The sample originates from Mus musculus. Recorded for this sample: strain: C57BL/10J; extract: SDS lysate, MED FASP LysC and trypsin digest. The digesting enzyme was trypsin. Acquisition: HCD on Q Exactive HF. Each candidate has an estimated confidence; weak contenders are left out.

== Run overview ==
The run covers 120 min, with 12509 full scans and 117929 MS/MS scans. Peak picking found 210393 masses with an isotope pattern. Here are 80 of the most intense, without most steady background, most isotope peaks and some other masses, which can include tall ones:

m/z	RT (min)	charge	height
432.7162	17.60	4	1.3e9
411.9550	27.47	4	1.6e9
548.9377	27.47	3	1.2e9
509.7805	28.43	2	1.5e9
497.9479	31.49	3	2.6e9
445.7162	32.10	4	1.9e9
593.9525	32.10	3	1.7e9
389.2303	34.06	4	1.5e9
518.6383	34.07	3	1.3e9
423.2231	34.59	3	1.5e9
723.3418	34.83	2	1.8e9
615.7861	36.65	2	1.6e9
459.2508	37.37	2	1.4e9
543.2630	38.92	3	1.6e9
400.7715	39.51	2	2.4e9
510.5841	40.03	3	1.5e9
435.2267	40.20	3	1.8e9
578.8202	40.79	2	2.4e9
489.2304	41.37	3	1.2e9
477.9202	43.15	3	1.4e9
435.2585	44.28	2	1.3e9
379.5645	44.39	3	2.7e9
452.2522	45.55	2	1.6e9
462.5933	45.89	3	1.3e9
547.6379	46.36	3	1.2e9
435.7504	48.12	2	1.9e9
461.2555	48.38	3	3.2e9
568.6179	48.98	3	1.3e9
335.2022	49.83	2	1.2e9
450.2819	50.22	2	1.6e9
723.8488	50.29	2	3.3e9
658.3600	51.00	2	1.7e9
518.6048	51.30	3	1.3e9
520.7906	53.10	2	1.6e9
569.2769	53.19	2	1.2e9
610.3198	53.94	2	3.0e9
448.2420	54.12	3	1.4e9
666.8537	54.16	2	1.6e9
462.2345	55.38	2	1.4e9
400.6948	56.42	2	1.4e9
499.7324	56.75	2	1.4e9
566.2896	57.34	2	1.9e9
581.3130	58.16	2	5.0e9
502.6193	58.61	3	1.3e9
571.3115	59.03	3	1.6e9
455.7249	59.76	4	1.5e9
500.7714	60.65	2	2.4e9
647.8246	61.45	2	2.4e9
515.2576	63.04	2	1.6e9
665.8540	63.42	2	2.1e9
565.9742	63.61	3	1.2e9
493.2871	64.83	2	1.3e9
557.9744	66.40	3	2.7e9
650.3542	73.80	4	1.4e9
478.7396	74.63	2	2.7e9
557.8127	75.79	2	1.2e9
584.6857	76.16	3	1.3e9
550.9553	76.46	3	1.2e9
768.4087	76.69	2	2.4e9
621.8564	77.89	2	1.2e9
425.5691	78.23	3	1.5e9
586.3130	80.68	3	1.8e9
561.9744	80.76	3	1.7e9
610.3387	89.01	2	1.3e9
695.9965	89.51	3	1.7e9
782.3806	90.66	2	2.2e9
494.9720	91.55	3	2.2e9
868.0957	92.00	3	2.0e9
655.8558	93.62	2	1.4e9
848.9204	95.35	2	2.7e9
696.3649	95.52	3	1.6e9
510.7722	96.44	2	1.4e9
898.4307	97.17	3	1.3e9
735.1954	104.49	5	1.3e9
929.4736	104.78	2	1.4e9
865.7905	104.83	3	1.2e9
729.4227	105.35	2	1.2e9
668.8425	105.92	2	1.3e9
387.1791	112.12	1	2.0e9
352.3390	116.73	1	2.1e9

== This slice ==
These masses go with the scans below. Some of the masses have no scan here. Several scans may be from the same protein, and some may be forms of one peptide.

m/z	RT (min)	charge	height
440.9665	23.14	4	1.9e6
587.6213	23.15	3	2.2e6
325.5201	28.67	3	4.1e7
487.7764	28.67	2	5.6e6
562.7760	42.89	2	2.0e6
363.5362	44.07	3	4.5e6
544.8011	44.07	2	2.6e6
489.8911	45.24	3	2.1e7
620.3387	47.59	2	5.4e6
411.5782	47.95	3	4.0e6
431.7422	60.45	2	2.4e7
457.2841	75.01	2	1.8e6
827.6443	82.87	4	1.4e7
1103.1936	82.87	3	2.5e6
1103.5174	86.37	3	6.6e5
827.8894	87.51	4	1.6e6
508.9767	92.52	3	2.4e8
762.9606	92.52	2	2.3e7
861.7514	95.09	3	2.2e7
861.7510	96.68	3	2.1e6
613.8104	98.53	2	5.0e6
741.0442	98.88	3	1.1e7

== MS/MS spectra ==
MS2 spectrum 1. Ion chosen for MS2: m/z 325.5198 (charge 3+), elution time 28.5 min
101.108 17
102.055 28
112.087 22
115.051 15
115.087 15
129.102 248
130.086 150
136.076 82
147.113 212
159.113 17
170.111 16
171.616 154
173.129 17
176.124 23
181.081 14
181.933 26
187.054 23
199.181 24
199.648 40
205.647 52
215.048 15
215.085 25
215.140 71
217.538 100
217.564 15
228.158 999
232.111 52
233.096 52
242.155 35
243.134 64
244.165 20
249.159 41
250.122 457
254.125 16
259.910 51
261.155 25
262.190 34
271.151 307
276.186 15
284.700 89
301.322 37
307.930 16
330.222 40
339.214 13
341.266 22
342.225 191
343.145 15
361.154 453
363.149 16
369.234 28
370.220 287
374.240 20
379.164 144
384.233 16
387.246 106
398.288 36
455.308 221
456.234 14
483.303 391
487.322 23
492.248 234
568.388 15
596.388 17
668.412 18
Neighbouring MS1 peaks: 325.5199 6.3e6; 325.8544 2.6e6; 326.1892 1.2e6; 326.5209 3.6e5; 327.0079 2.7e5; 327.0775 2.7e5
Top hit: GGRVIIECK
Chance of being right: 0.99
From: Contactin-1 (Cntn1, P12960)
Explained peaks: 147.113 [y1+], 250.122 [y2+], 379.164 [y3+], 492.248 [y4+], 115.051 [b2+], 271.151 [b3+], 370.220 [b4+], 483.303 [b5+], 242.155 [b5++], 596.388 [b6+], 129.102 [y1-H2O+], 130.086 [y1-NH3+], 232.111 [y2-H2O+], 233.096 [y2-NH3+], 361.154 [y3-H2O+], 181.081 [y3-H2O++], 254.125 [b3-NH3+], 342.225 [a4+], 455.308 [a5+], 568.388 [a6+], 215.140 [int IE-CO], 243.134 [int IE], 101.108 [Imm-K], 102.055 [Imm-E], 112.087 [Imm-R-NH3]

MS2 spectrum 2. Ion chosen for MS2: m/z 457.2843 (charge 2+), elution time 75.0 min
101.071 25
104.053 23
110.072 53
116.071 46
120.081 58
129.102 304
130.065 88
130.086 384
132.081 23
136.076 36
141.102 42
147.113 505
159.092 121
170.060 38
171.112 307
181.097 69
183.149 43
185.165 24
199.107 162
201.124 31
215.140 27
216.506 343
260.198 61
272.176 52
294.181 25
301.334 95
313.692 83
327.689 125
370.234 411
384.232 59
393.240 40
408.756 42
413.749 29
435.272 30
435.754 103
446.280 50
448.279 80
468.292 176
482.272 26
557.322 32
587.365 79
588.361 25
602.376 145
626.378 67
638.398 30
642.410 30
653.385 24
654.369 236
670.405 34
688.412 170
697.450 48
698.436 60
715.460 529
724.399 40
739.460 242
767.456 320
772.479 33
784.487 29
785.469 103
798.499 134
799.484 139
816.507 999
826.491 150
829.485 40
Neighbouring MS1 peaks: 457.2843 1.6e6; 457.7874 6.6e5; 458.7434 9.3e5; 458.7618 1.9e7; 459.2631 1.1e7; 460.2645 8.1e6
Top hit: PTIRWLK
Chance of being right: 0.98
From: Contactin-1 (Cntn1, P12960) (or a close relative)
Explained peaks: 147.113 [y1+], 260.198 [y2+], 446.280 [y3+], 602.376 [y4+], 715.460 [y5+], 816.507 [y6+], 408.756 [y6++], 199.107 [b2+], 468.292 [b4+], 654.369 [b5+], 327.689 [b5++], 767.456 [b6+], 384.232 [b6++], 129.102 [y1-H2O+], 130.086 [y1-NH3+], 698.436 [y5-NH3+], 798.499 [y6-H2O+], 799.484 [y6-NH3+], 181.097 [b2-H2O+], 294.181 [b3-H2O+], 171.112 [a2+], 626.378 [a5+], 739.460 [a6+], 448.279 [parent-H2O++], 215.140 [int TI], 557.322 [int TIRW], 159.092 [Imm-W]

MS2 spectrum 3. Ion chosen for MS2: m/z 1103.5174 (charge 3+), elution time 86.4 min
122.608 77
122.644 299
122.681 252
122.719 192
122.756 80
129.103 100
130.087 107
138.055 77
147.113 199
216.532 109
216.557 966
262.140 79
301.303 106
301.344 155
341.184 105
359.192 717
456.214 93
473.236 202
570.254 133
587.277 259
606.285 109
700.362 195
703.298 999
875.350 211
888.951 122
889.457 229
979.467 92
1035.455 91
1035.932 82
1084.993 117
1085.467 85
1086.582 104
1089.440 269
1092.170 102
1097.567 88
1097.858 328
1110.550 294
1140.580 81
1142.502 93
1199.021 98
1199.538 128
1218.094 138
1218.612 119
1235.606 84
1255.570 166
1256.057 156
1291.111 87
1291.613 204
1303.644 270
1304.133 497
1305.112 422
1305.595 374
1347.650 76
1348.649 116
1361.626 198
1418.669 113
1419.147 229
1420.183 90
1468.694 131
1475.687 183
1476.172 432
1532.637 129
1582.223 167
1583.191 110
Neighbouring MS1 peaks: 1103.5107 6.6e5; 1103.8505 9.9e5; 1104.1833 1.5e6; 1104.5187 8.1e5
Top hit: WRMNN[Deamidated]GDVDLTNDRYSMVGGNLVINNPDK
Chance of being right: 0.90
Also possible: WRMN[Deamidated]NGDVDLTNDRYSMVGGNLVINNPDK, 0.05
From: Contactin-1 (Cntn1, P12960)
Explained peaks for the first candidate: 147.113 [y1+], 262.140 [y2+], 359.192 [y3+], 473.236 [y4+], 587.277 [y5+], 700.362 [y6+], 1140.580 [y11+], 888.951 [y16++], 1110.550 [y20++], 1303.644 [y24++], 703.298 [b5+], 875.350 [b7+], 1089.440 [b9+], 1532.637 [b13+], 1035.455 [b17++], 1084.993 [b18++], 1199.021 [b21++], 1255.570 [b22++], 1305.112 [b23++], 1361.626 [b24++], 1418.669 [b25++], 1475.687 [b26++], 129.103 [y1-H2O+], 130.087 [y1-NH3+], 341.184 [y3-H2O+], 456.214 [b3-H2O+], 570.254 [b4-H2O+], 1097.858 [parent-NH3+++], 889.457 [y16++ isotope]

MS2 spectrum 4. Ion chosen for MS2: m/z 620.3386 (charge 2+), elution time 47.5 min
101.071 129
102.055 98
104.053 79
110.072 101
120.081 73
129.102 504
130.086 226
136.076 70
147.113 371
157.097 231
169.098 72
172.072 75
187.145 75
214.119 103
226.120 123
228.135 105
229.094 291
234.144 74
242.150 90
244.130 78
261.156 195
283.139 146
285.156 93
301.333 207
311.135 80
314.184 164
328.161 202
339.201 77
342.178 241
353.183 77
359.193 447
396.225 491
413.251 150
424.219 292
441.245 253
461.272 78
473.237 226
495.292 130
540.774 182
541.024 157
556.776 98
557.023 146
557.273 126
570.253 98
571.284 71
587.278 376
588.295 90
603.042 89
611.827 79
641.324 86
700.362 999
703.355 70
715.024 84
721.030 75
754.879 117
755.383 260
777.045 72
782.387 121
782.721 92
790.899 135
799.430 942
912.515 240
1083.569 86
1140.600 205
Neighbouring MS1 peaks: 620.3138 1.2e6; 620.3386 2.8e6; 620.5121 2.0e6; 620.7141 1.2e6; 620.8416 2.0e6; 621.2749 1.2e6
Against scan 3, this peptide measures about 2068.87 Da lighter. The peaks in common include that scan's y1+, y3+, y4+, y5+, y6+ and y11+.
Top hit: VGGNLVINNPDK
Chance of being right: 0.99
From: Contactin-1 (Cntn1, P12960)
Explained peaks: 147.113 [y1+], 359.193 [y3+], 473.237 [y4+], 587.278 [y5+], 700.362 [y6+], 799.430 [y7+], 912.515 [y8+], 1140.600 [y11+], 157.097 [b2+], 214.119 [b3+], 328.161 [b4+], 441.245 [b5+], 130.086 [y1-NH3+], 244.130 [y2-H2O+], 570.253 [y5-NH3+], 311.135 [b4-NH3+], 424.219 [b5-NH3+], 129.102 [a2+], 413.251 [a5+], 611.827 [parent-NH3++], 172.072 [int GN], 228.135 [int NL], 229.094 [int NN], 285.156 [int GNL], 342.178 [int INN]

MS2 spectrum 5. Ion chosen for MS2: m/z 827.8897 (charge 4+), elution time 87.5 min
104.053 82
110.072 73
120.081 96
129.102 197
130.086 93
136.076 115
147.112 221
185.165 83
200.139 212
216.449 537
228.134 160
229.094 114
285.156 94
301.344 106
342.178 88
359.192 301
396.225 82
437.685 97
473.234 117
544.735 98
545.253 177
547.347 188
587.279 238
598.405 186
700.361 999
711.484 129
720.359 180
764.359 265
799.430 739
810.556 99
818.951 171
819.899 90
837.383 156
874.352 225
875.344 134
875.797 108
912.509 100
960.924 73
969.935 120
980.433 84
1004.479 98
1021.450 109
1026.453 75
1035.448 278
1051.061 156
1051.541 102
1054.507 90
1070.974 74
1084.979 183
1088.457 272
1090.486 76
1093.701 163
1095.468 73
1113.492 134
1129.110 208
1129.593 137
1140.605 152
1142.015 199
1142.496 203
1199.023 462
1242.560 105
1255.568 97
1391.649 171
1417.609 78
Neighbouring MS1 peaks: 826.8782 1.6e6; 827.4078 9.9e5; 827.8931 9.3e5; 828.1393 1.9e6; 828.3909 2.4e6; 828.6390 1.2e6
Same neutral mass as scan 3, at another charge. A modification may sit on another residue here, which would move the fragments between the two sites. Shared peaks include that scan's b21++, b22++, y1+, y3+, y4+, y5+, y6+ and y11+.
Top hit: WRMNNGDVDLTN[Deamidated]DRYSMVGGNLVINNPDK
Chance of being right: 0.95
From: Contactin-1 (Cntn1, P12960)
Explained peaks: 147.112 [y1+], 359.192 [y3+], 473.234 [y4+], 587.279 [y5+], 700.361 [y6+], 799.430 [y7+], 912.509 [y8+], 1140.605 [y11+], 1054.507 [y19++], 874.352 [b7+], 437.685 [b7++], 1088.457 [b9+], 544.735 [b9++], 1417.609 [b12+], 969.935 [b16++], 1035.448 [b17++], 1084.979 [b18++], 1113.492 [b19++], 1142.015 [b20++], 1199.023 [b21++], 1255.568 [b22++], 837.383 [b22+++], 129.102 [y1-H2O+], 130.086 [y1-NH3+], 342.178 [y6-NH3++], 720.359 [y14-H2O++], 960.924 [b16-H2O++], 1026.453 [b17-H2O++], 200.139 [int NL-CO], 228.134 [int NL], 229.094 [int NN], 285.156 [int GNL], 104.053 [Imm-M], 136.076 [Imm-Y]

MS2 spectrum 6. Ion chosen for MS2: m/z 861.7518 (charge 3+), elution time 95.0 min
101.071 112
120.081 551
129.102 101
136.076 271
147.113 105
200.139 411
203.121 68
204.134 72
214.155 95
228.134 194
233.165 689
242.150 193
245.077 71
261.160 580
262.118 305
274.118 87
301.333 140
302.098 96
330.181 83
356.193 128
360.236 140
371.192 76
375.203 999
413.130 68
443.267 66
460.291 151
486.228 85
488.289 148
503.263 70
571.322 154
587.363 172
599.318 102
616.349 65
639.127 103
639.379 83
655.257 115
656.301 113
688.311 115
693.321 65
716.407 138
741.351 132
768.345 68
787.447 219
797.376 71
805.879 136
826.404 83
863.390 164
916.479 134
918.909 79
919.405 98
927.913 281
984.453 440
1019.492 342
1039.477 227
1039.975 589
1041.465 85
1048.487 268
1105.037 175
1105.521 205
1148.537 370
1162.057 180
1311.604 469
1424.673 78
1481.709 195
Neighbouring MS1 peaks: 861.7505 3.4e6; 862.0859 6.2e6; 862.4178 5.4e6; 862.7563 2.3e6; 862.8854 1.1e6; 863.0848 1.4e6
Top hit: IFNIQLEDEGLYECEAENIRGK
Chance of being right: 0.99
From: Contactin-1 (Cntn1, P12960)
Explained peaks: 147.113 [y1+], 204.134 [y2+], 360.236 [y3+], 587.363 [y5+], 716.407 [y6+], 787.447 [y7+], 916.479 [y8+], 1019.492 [y9+], 1148.537 [y10+], 1311.604 [y11+], 656.301 [y11++], 1424.673 [y12+], 1481.709 [y13+], 741.351 [y13++], 805.879 [y14++], 863.390 [y15++], 927.913 [y16++], 984.453 [y17++], 1048.487 [y18++], 1105.037 [y19++], 1162.057 [y20++], 261.160 [b2+], 375.203 [b3+], 488.289 [b4+], 616.349 [b5+], 129.102 [y1-H2O+], 918.909 [y16-H2O++], 919.405 [y16-NH3++], 1039.477 [y18-H2O++], 1039.975 [y18-NH3++], 599.318 [b5-NH3+], 233.165 [a2+], 460.291 [a4+], 200.139 [int NI-CO], 214.155 [int IQ-CO], 228.134 [int NI], 242.150 [int IQ], 245.077 [int ED], 262.118 [int FN], 302.098 [int DEG], 356.193 [int NIQ], 371.192 [int QLE], 503.263 [int FNIQ], 101.071 [Imm-Q], 120.081 [Imm-F], 136.076 [Imm-Y]

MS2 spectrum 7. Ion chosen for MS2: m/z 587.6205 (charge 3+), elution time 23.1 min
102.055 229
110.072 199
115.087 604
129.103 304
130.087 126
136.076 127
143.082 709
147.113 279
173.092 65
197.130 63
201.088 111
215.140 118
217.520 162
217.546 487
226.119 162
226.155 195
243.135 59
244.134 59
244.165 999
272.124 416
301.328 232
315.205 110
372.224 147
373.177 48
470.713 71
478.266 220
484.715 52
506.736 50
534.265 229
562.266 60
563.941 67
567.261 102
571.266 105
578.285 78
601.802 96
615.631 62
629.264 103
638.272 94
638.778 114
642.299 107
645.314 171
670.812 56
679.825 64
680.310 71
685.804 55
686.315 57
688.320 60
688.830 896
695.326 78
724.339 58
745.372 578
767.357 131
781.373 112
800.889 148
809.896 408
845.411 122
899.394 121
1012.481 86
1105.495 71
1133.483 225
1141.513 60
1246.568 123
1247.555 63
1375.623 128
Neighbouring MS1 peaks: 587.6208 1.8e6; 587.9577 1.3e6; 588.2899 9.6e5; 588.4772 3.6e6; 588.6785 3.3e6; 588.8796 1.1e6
Top hit: AAELSSGRHASTDYAPK
Chance of being right: 0.90
From: S phase cyclin A-associated protein in the ER (Scaper, F8VQ70)
Explained peaks: 147.113 [y1+], 244.165 [y2+], 315.205 [y3+], 478.266 [y4+], 781.373 [y7+], 601.802 [y11++], 645.314 [y12++], 688.830 [y13++], 745.372 [y14++], 809.896 [y15++], 845.411 [y16++], 563.941 [y16+++], 143.082 [b2+], 272.124 [b3+], 534.265 [b11++], 642.299 [b13++], 129.103 [y1-H2O+], 130.087 [y1-NH3+], 226.155 [y2-H2O+], 679.825 [y13-H2O++], 800.889 [y15-H2O++], 115.087 [a2+], 173.092 [int AE-CO], 201.088 [int AE], 215.140 [int EL-CO], 243.135 [int EL], 102.055 [Imm-E], 110.072 [Imm-H], 136.076 [Imm-Y]

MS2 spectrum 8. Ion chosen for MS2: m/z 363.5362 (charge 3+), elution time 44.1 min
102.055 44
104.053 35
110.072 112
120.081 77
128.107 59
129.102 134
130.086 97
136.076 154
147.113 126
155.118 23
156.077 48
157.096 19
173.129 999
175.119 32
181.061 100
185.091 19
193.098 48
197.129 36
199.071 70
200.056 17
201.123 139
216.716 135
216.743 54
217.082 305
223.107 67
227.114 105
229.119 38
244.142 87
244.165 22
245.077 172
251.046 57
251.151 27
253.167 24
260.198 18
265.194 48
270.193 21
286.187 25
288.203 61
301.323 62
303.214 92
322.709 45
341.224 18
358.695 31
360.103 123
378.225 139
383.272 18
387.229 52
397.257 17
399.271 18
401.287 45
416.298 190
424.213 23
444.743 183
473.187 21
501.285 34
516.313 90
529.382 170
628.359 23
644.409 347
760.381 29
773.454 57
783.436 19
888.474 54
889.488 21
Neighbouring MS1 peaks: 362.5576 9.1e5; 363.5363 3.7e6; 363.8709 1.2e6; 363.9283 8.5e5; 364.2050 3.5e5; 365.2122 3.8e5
Top hit: TVDEREVLK
Chance of being right: 0.99
From: Cyclic nucleotide-gated channel alpha-2 (Cnga2, Q62398)
Explained peaks: 147.113 [y1+], 260.198 [y2+], 644.409 [y5+], 322.709 [y5++], 773.454 [y6+], 387.229 [y6++], 888.474 [y7+], 444.743 [y7++], 201.123 [b2+], 129.102 [y1-H2O+], 130.086 [y1-NH3+], 378.225 [y6-H2O++], 173.129 [a2+], 217.082 [int DE-CO], 229.119 [int EV], 245.077 [int DE], 102.055 [Imm-E]

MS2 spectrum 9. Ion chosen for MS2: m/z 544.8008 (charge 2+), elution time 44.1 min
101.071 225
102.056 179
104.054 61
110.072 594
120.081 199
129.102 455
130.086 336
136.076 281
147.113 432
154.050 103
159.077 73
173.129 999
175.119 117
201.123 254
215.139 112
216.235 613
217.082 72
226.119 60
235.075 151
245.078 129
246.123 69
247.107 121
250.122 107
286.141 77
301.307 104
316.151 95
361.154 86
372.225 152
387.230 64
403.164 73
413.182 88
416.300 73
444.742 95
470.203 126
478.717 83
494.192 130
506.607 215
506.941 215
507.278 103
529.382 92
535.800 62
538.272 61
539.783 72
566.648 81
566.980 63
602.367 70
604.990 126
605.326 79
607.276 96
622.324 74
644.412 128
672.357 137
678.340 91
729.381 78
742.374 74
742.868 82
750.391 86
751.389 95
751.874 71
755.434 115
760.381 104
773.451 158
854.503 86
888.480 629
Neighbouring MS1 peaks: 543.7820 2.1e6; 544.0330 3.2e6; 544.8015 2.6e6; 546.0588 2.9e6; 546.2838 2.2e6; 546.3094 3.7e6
The same neutral mass as scan 8, in a different charge state and at about the same time. Recurring here: scan 8's b2+, y1+, y5+, y6+, y6++, y7+ and y7++.
Top hit: TVDEREVLK
Chance of being right: 0.95
From: Cyclic nucleotide-gated channel alpha-2 (Cnga2, Q62398)
Explained peaks: 147.113 [y1+], 644.412 [y5+], 773.451 [y6+], 387.230 [y6++], 888.480 [y7+], 444.742 [y7++], 201.123 [b2+], 316.151 [b3+], 129.102 [y1-H2O+], 130.086 [y1-NH3+], 755.434 [y6-H2O+], 173.129 [a2+], 535.800 [parent-H2O++], 102.056 [Imm-E]

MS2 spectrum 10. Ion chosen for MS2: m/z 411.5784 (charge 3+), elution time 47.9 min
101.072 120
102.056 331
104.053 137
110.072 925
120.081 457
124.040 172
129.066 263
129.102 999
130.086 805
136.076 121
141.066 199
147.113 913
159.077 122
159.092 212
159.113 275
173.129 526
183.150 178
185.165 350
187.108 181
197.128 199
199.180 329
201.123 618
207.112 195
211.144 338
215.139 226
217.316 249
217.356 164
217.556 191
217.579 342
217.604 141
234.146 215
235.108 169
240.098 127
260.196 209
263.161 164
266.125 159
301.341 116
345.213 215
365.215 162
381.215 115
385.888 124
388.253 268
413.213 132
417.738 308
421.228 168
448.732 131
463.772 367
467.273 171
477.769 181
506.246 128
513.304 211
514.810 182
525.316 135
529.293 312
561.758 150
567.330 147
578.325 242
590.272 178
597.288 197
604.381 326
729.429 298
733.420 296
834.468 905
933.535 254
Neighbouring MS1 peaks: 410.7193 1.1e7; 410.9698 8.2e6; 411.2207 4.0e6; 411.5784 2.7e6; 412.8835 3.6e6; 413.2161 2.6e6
Top hit: VSLVTETLRSK
Chance of being right: 0.99
From: S phase cyclin A-associated protein in the ER (Scaper, F8VQ70)
Explained peaks: 147.113 [y1+], 234.146 [y2+], 604.381 [y5+], 733.420 [y6+], 834.468 [y7+], 417.738 [y7++], 933.535 [y8+], 467.273 [y8++], 567.330 [y10++], 187.108 [b2+], 129.102 [y1-H2O+], 130.086 [y1-NH3+], 514.810 [y9-H2O++], 159.113 [a2+], 102.056 [Imm-E]

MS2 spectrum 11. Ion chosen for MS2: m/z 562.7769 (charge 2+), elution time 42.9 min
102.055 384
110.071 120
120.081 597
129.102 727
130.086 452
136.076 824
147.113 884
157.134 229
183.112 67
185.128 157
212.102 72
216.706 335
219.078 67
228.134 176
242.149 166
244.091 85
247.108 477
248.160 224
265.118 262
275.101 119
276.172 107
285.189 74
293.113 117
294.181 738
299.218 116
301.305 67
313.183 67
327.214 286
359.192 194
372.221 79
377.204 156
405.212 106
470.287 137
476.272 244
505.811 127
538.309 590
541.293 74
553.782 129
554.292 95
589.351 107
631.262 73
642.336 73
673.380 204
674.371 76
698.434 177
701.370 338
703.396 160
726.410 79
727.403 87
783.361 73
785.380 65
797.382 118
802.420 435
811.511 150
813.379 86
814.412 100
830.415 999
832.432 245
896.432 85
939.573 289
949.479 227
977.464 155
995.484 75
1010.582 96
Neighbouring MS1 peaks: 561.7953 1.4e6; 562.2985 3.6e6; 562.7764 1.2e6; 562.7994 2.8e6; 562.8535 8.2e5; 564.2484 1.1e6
Top hit: EYENLVETK
Chance of being right: 0.99
From: S phase cyclin A-associated protein in the ER (Scaper, F8VQ70)
Explained peaks: 147.113 [y1+], 248.160 [y2+], 377.204 [y3+], 476.272 [y4+], 589.351 [y5+], 703.396 [y6+], 832.432 [y7+], 293.113 [b2+], 129.102 [y1-H2O+], 130.086 [y1-NH3+], 359.192 [y3-H2O+], 275.101 [b2-H2O+], 631.262 [b5-H2O+], 102.055 [a1+], 265.118 [a2+], 136.076 [Imm-Y]
Apparently also in the isolation window: RGIPNYEFK [z=2] - 294.181 [y2+], 327.214 [b3+], 538.309 [b5+], 701.370 [b6+], 797.382 [y6+], 830.415 [b7+]

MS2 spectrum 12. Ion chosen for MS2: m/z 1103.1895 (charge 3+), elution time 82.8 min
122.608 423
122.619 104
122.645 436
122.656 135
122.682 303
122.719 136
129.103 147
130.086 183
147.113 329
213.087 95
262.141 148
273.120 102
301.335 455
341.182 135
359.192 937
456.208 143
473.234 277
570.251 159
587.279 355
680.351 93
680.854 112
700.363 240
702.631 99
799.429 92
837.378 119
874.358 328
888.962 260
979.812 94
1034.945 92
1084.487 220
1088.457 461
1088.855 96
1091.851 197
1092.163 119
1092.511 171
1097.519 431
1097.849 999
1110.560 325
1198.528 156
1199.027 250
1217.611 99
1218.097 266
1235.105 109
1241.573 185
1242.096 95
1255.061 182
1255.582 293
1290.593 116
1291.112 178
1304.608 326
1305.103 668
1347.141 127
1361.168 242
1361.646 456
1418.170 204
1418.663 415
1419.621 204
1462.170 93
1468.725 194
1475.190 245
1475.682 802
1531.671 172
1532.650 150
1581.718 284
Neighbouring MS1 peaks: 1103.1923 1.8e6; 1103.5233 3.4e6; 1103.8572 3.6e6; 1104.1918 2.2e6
Against scan 5, this peptide measures about 0.98 Da lighter. Recurring here: scan 5's b7+, b9+, y1+, y3+, y4+, y5+, y6+ and y7+. Shifted by that mass, divided by the ion's charge: scan 5's b17++ to 1034.945, b18++ to 1084.487, b21++ to 1198.528, b22++ to 1255.061.
Top hit: WRMNNGDVDLTNDRYSMVGGNLVINNPDK
Chance of being right: 0.90
From: Contactin-1 (Cntn1, P12960)
Explained peaks: 147.113 [y1+], 262.141 [y2+], 359.192 [y3+], 473.234 [y4+], 587.279 [y5+], 700.363 [y6+], 799.429 [y7+], 888.962 [y16++], 1110.560 [y20++], 1217.611 [y22++], 874.358 [b7+], 1088.457 [b9+], 1531.671 [b13+], 1034.945 [b17++], 1084.487 [b18++], 1198.528 [b21++], 1255.061 [b22++], 1304.608 [b23++], 1418.170 [b25++], 1475.190 [b26++], 129.103 [y1-H2O+], 130.086 [y1-NH3+], 341.182 [y3-H2O+], 456.208 [y4-NH3+], 1097.519 [parent-NH3+++], 213.087 [int PD], 1097.849 [parent-NH3+++ isotope], 1199.027 [b21++ isotope], 1305.103 [b23++ isotope], 1418.663 [b25++ isotope], 1475.682 [b26++ isotope]

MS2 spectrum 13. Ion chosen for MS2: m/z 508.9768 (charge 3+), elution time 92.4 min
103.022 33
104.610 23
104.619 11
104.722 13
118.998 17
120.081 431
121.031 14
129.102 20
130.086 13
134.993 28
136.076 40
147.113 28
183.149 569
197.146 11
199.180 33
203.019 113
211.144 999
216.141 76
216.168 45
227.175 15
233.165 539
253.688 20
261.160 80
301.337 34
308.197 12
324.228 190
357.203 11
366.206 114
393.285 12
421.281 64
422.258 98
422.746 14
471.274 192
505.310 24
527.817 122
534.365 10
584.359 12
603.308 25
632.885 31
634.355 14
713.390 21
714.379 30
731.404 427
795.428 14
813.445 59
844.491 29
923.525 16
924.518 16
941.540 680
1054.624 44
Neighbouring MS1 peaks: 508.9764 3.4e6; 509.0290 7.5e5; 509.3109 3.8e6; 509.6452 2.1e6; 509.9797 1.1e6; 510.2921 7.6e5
Top hit: FIPLIPIPERTTK
Chance of being right: 0.99
From: Contactin-1 (Cntn1, P12960)
Explained peaks: 147.113 [y1+], 505.310 [y4+], 634.355 [y5+], 731.404 [y6+], 366.206 [y6++], 844.491 [y7+], 422.746 [y7++], 941.540 [y8+], 471.274 [y8++], 1054.624 [y9+], 527.817 [y9++], 584.359 [y10++], 632.885 [y11++], 422.258 [y11+++], 261.160 [b2+], 129.102 [y1-H2O+], 130.086 [y1-NH3+], 713.390 [y6-H2O+], 714.379 [y6-NH3+], 357.203 [y6-H2O++], 923.525 [y8-H2O+], 924.518 [y8-NH3+], 233.165 [a2+], 183.149 [int IP-CO], 199.180 [int LI-CO], 211.144 [int IP], 227.175 [int LI], 308.197 [int PIP], 324.228 [int IPL], 421.281 [int PLIP], 534.365 [int PLIPI], 120.081 [Imm-F]

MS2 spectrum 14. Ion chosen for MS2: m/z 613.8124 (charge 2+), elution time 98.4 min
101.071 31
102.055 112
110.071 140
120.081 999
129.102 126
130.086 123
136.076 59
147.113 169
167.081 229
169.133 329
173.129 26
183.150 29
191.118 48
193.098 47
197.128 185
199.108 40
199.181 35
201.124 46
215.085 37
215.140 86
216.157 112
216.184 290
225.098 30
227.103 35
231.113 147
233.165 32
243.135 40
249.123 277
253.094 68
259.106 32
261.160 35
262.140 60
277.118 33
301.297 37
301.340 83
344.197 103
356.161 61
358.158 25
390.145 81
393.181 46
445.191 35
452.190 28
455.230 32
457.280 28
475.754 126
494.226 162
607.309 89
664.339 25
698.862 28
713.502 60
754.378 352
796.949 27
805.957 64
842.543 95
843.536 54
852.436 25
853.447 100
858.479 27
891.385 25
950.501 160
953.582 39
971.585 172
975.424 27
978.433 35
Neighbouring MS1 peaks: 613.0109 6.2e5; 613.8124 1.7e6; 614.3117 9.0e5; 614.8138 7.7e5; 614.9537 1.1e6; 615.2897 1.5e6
Top hit: EFPVFITMDK
Chance of being right: 0.99
From: Contactin-1 (Cntn1, P12960)
Explained peaks: 147.113 [y1+], 262.140 [y2+], 393.181 [y3+], 494.226 [y4+], 607.309 [y5+], 754.378 [y6+], 853.447 [y7+], 950.501 [y8+], 475.754 [y8++], 277.118 [b2+], 129.102 [y1-H2O+], 130.086 [y1-NH3+], 259.106 [b2-H2O+], 356.161 [b3-H2O+], 455.230 [b4-H2O+], 102.055 [a1+], 249.123 [a2+], 169.133 [int PV-CO], 197.128 [int PV], 215.140 [int IT], 233.165 [int FI-CO], 261.160 [int FI], 344.197 [int FPV], 457.280 [int PVFI], 120.081 [Imm-F]

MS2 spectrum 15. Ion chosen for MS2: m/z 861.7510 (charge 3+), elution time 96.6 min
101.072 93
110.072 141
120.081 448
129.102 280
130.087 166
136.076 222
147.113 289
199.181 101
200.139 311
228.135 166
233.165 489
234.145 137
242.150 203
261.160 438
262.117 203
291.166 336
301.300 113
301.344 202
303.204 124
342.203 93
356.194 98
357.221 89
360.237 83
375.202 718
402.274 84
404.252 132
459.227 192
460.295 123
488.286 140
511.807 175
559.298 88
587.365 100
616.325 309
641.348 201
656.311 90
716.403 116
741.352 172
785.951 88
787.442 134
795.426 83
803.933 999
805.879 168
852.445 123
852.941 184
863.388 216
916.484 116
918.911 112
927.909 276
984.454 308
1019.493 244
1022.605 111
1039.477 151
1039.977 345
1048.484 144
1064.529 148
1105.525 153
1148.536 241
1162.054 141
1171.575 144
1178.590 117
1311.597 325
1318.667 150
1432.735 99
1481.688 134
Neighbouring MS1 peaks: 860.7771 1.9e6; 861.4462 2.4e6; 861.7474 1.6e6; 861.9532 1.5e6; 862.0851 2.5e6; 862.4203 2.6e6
Same precursor as scan 6, but 2 min later. The peaks in common include that scan's y11+, y13++, y14++, y15++, y16++, y17++, y18++ and y20++.
Top hit: IFNIQLEDEGLYECEAENIRGK
Chance of being right: 0.99
From: Contactin-1 (Cntn1, P12960)
Explained peaks: 147.113 [y1+], 360.237 [y3+], 587.365 [y5+], 716.403 [y6+], 787.442 [y7+], 916.484 [y8+], 1019.493 [y9+], 1148.536 [y10+], 1311.597 [y11+], 741.352 [y13++], 805.879 [y14++], 863.388 [y15++], 927.909 [y16++], 984.454 [y17++], 1048.484 [y18++], 1162.054 [y20++], 261.160 [b2+], 375.202 [b3+], 488.286 [b4+], 129.102 [y1-H2O+], 130.087 [y1-NH3+], 918.911 [y16-H2O++], 1039.477 [y18-H2O++], 1039.977 [y18-NH3++], 233.165 [a2+], 200.139 [int NI-CO], 228.135 [int NI], 242.150 [int IQ], 262.117 [int FN], 356.194 [int NIQ], 101.072 [Imm-Q], 120.081 [Imm-F], 136.076 [Imm-Y]

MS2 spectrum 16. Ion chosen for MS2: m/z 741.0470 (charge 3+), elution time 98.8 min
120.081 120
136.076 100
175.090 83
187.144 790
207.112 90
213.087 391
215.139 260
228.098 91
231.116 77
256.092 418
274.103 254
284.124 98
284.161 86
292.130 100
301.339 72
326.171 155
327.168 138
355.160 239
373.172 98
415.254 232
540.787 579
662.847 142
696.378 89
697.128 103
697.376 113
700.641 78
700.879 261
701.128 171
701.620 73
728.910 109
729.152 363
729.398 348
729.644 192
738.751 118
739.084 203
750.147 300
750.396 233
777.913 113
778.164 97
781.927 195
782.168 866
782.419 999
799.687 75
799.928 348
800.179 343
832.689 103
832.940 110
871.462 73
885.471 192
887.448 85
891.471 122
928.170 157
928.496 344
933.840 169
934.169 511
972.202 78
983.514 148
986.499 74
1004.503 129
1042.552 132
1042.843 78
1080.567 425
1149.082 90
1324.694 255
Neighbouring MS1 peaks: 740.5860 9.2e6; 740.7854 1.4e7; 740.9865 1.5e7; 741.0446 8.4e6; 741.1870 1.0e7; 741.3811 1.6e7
Top hit: TLSFGYLDPFPPEERPEVK
Chance of being right: 0.80
From: Contactin-1 (Cntn1, P12960), if the peptide is right
Explained peaks: 983.514 [y8+], 1080.567 [y9+], 540.787 [y9++], 1324.694 [y11+], 662.847 [y11++], 215.139 [b2+], 284.161 [b3-H2O+], 187.144 [a2+], 292.130 [int SFG], 326.171 [int LDP], 120.081 [Imm-F], 136.076 [Imm-Y]

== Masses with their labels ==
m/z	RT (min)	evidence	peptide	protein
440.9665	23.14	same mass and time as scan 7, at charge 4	AAELSSGRHASTDYAPK	Scaper
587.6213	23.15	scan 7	AAELSSGRHASTDYAPK	Scaper
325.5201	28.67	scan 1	GGRVIIECK	Cntn1
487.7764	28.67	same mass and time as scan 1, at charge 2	GGRVIIECK	Cntn1
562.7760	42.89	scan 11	EYENLVETK	Scaper
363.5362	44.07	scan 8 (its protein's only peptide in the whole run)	TVDEREVLK	Cnga2 (rests on one peptide)
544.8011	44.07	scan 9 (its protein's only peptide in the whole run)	TVDEREVLK	Cnga2 (rests on one peptide)
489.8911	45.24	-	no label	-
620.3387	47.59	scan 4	VGGNLVINNPDK	Cntn1
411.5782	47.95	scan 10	VSLVTETLRSK	Scaper
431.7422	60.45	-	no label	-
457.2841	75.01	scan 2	PTIRWLK	Cntn1 (or a close relative)
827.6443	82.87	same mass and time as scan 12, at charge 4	WRMNNGDVDLTNDRYSMVGGNLVINNPDK	Cntn1
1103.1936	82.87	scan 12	WRMNNGDVDLTNDRYSMVGGNLVINNPDK	Cntn1
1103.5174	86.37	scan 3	WRMNN[Deamidated]GDVDLTNDRYSMVGGNLVINNPDK (site uncertain)	Cntn1
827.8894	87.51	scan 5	WRMNNGDVDLTN[Deamidated]DRYSMVGGNLVINNPDK	Cntn1
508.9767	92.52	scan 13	FIPLIPIPERTTK	Cntn1
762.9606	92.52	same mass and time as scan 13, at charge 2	FIPLIPIPERTTK	Cntn1
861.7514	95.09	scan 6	IFNIQLEDEGLYECEAENIRGK	Cntn1
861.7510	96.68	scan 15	IFNIQLEDEGLYECEAENIRGK	Cntn1
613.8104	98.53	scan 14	EFPVFITMDK	Cntn1
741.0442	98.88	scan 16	TLSFGYLDPFPPEERPEVK (uncertain)	Cntn1, if the peptide is right

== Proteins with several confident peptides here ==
- Scans 1, 2, 3, 4, 5, 6, 12, 13, 14 and 15: 7 peptides of Contactin-1 (Cntn1, P12960). These scans cover residues 77-105, 176-185, 226-238, 297-318, 360-366 and 429-437 of its 1020 residues. 1 of the peptides could also come from a close relative. Scan 16 may belong here too.
- Scans 7, 10 and 11: 3 peptides of S phase cyclin A-associated protein in the ER (Scaper, F8VQ70). These scans cover residues 283-293, 767-783 and 884-892 of its 1398 residues.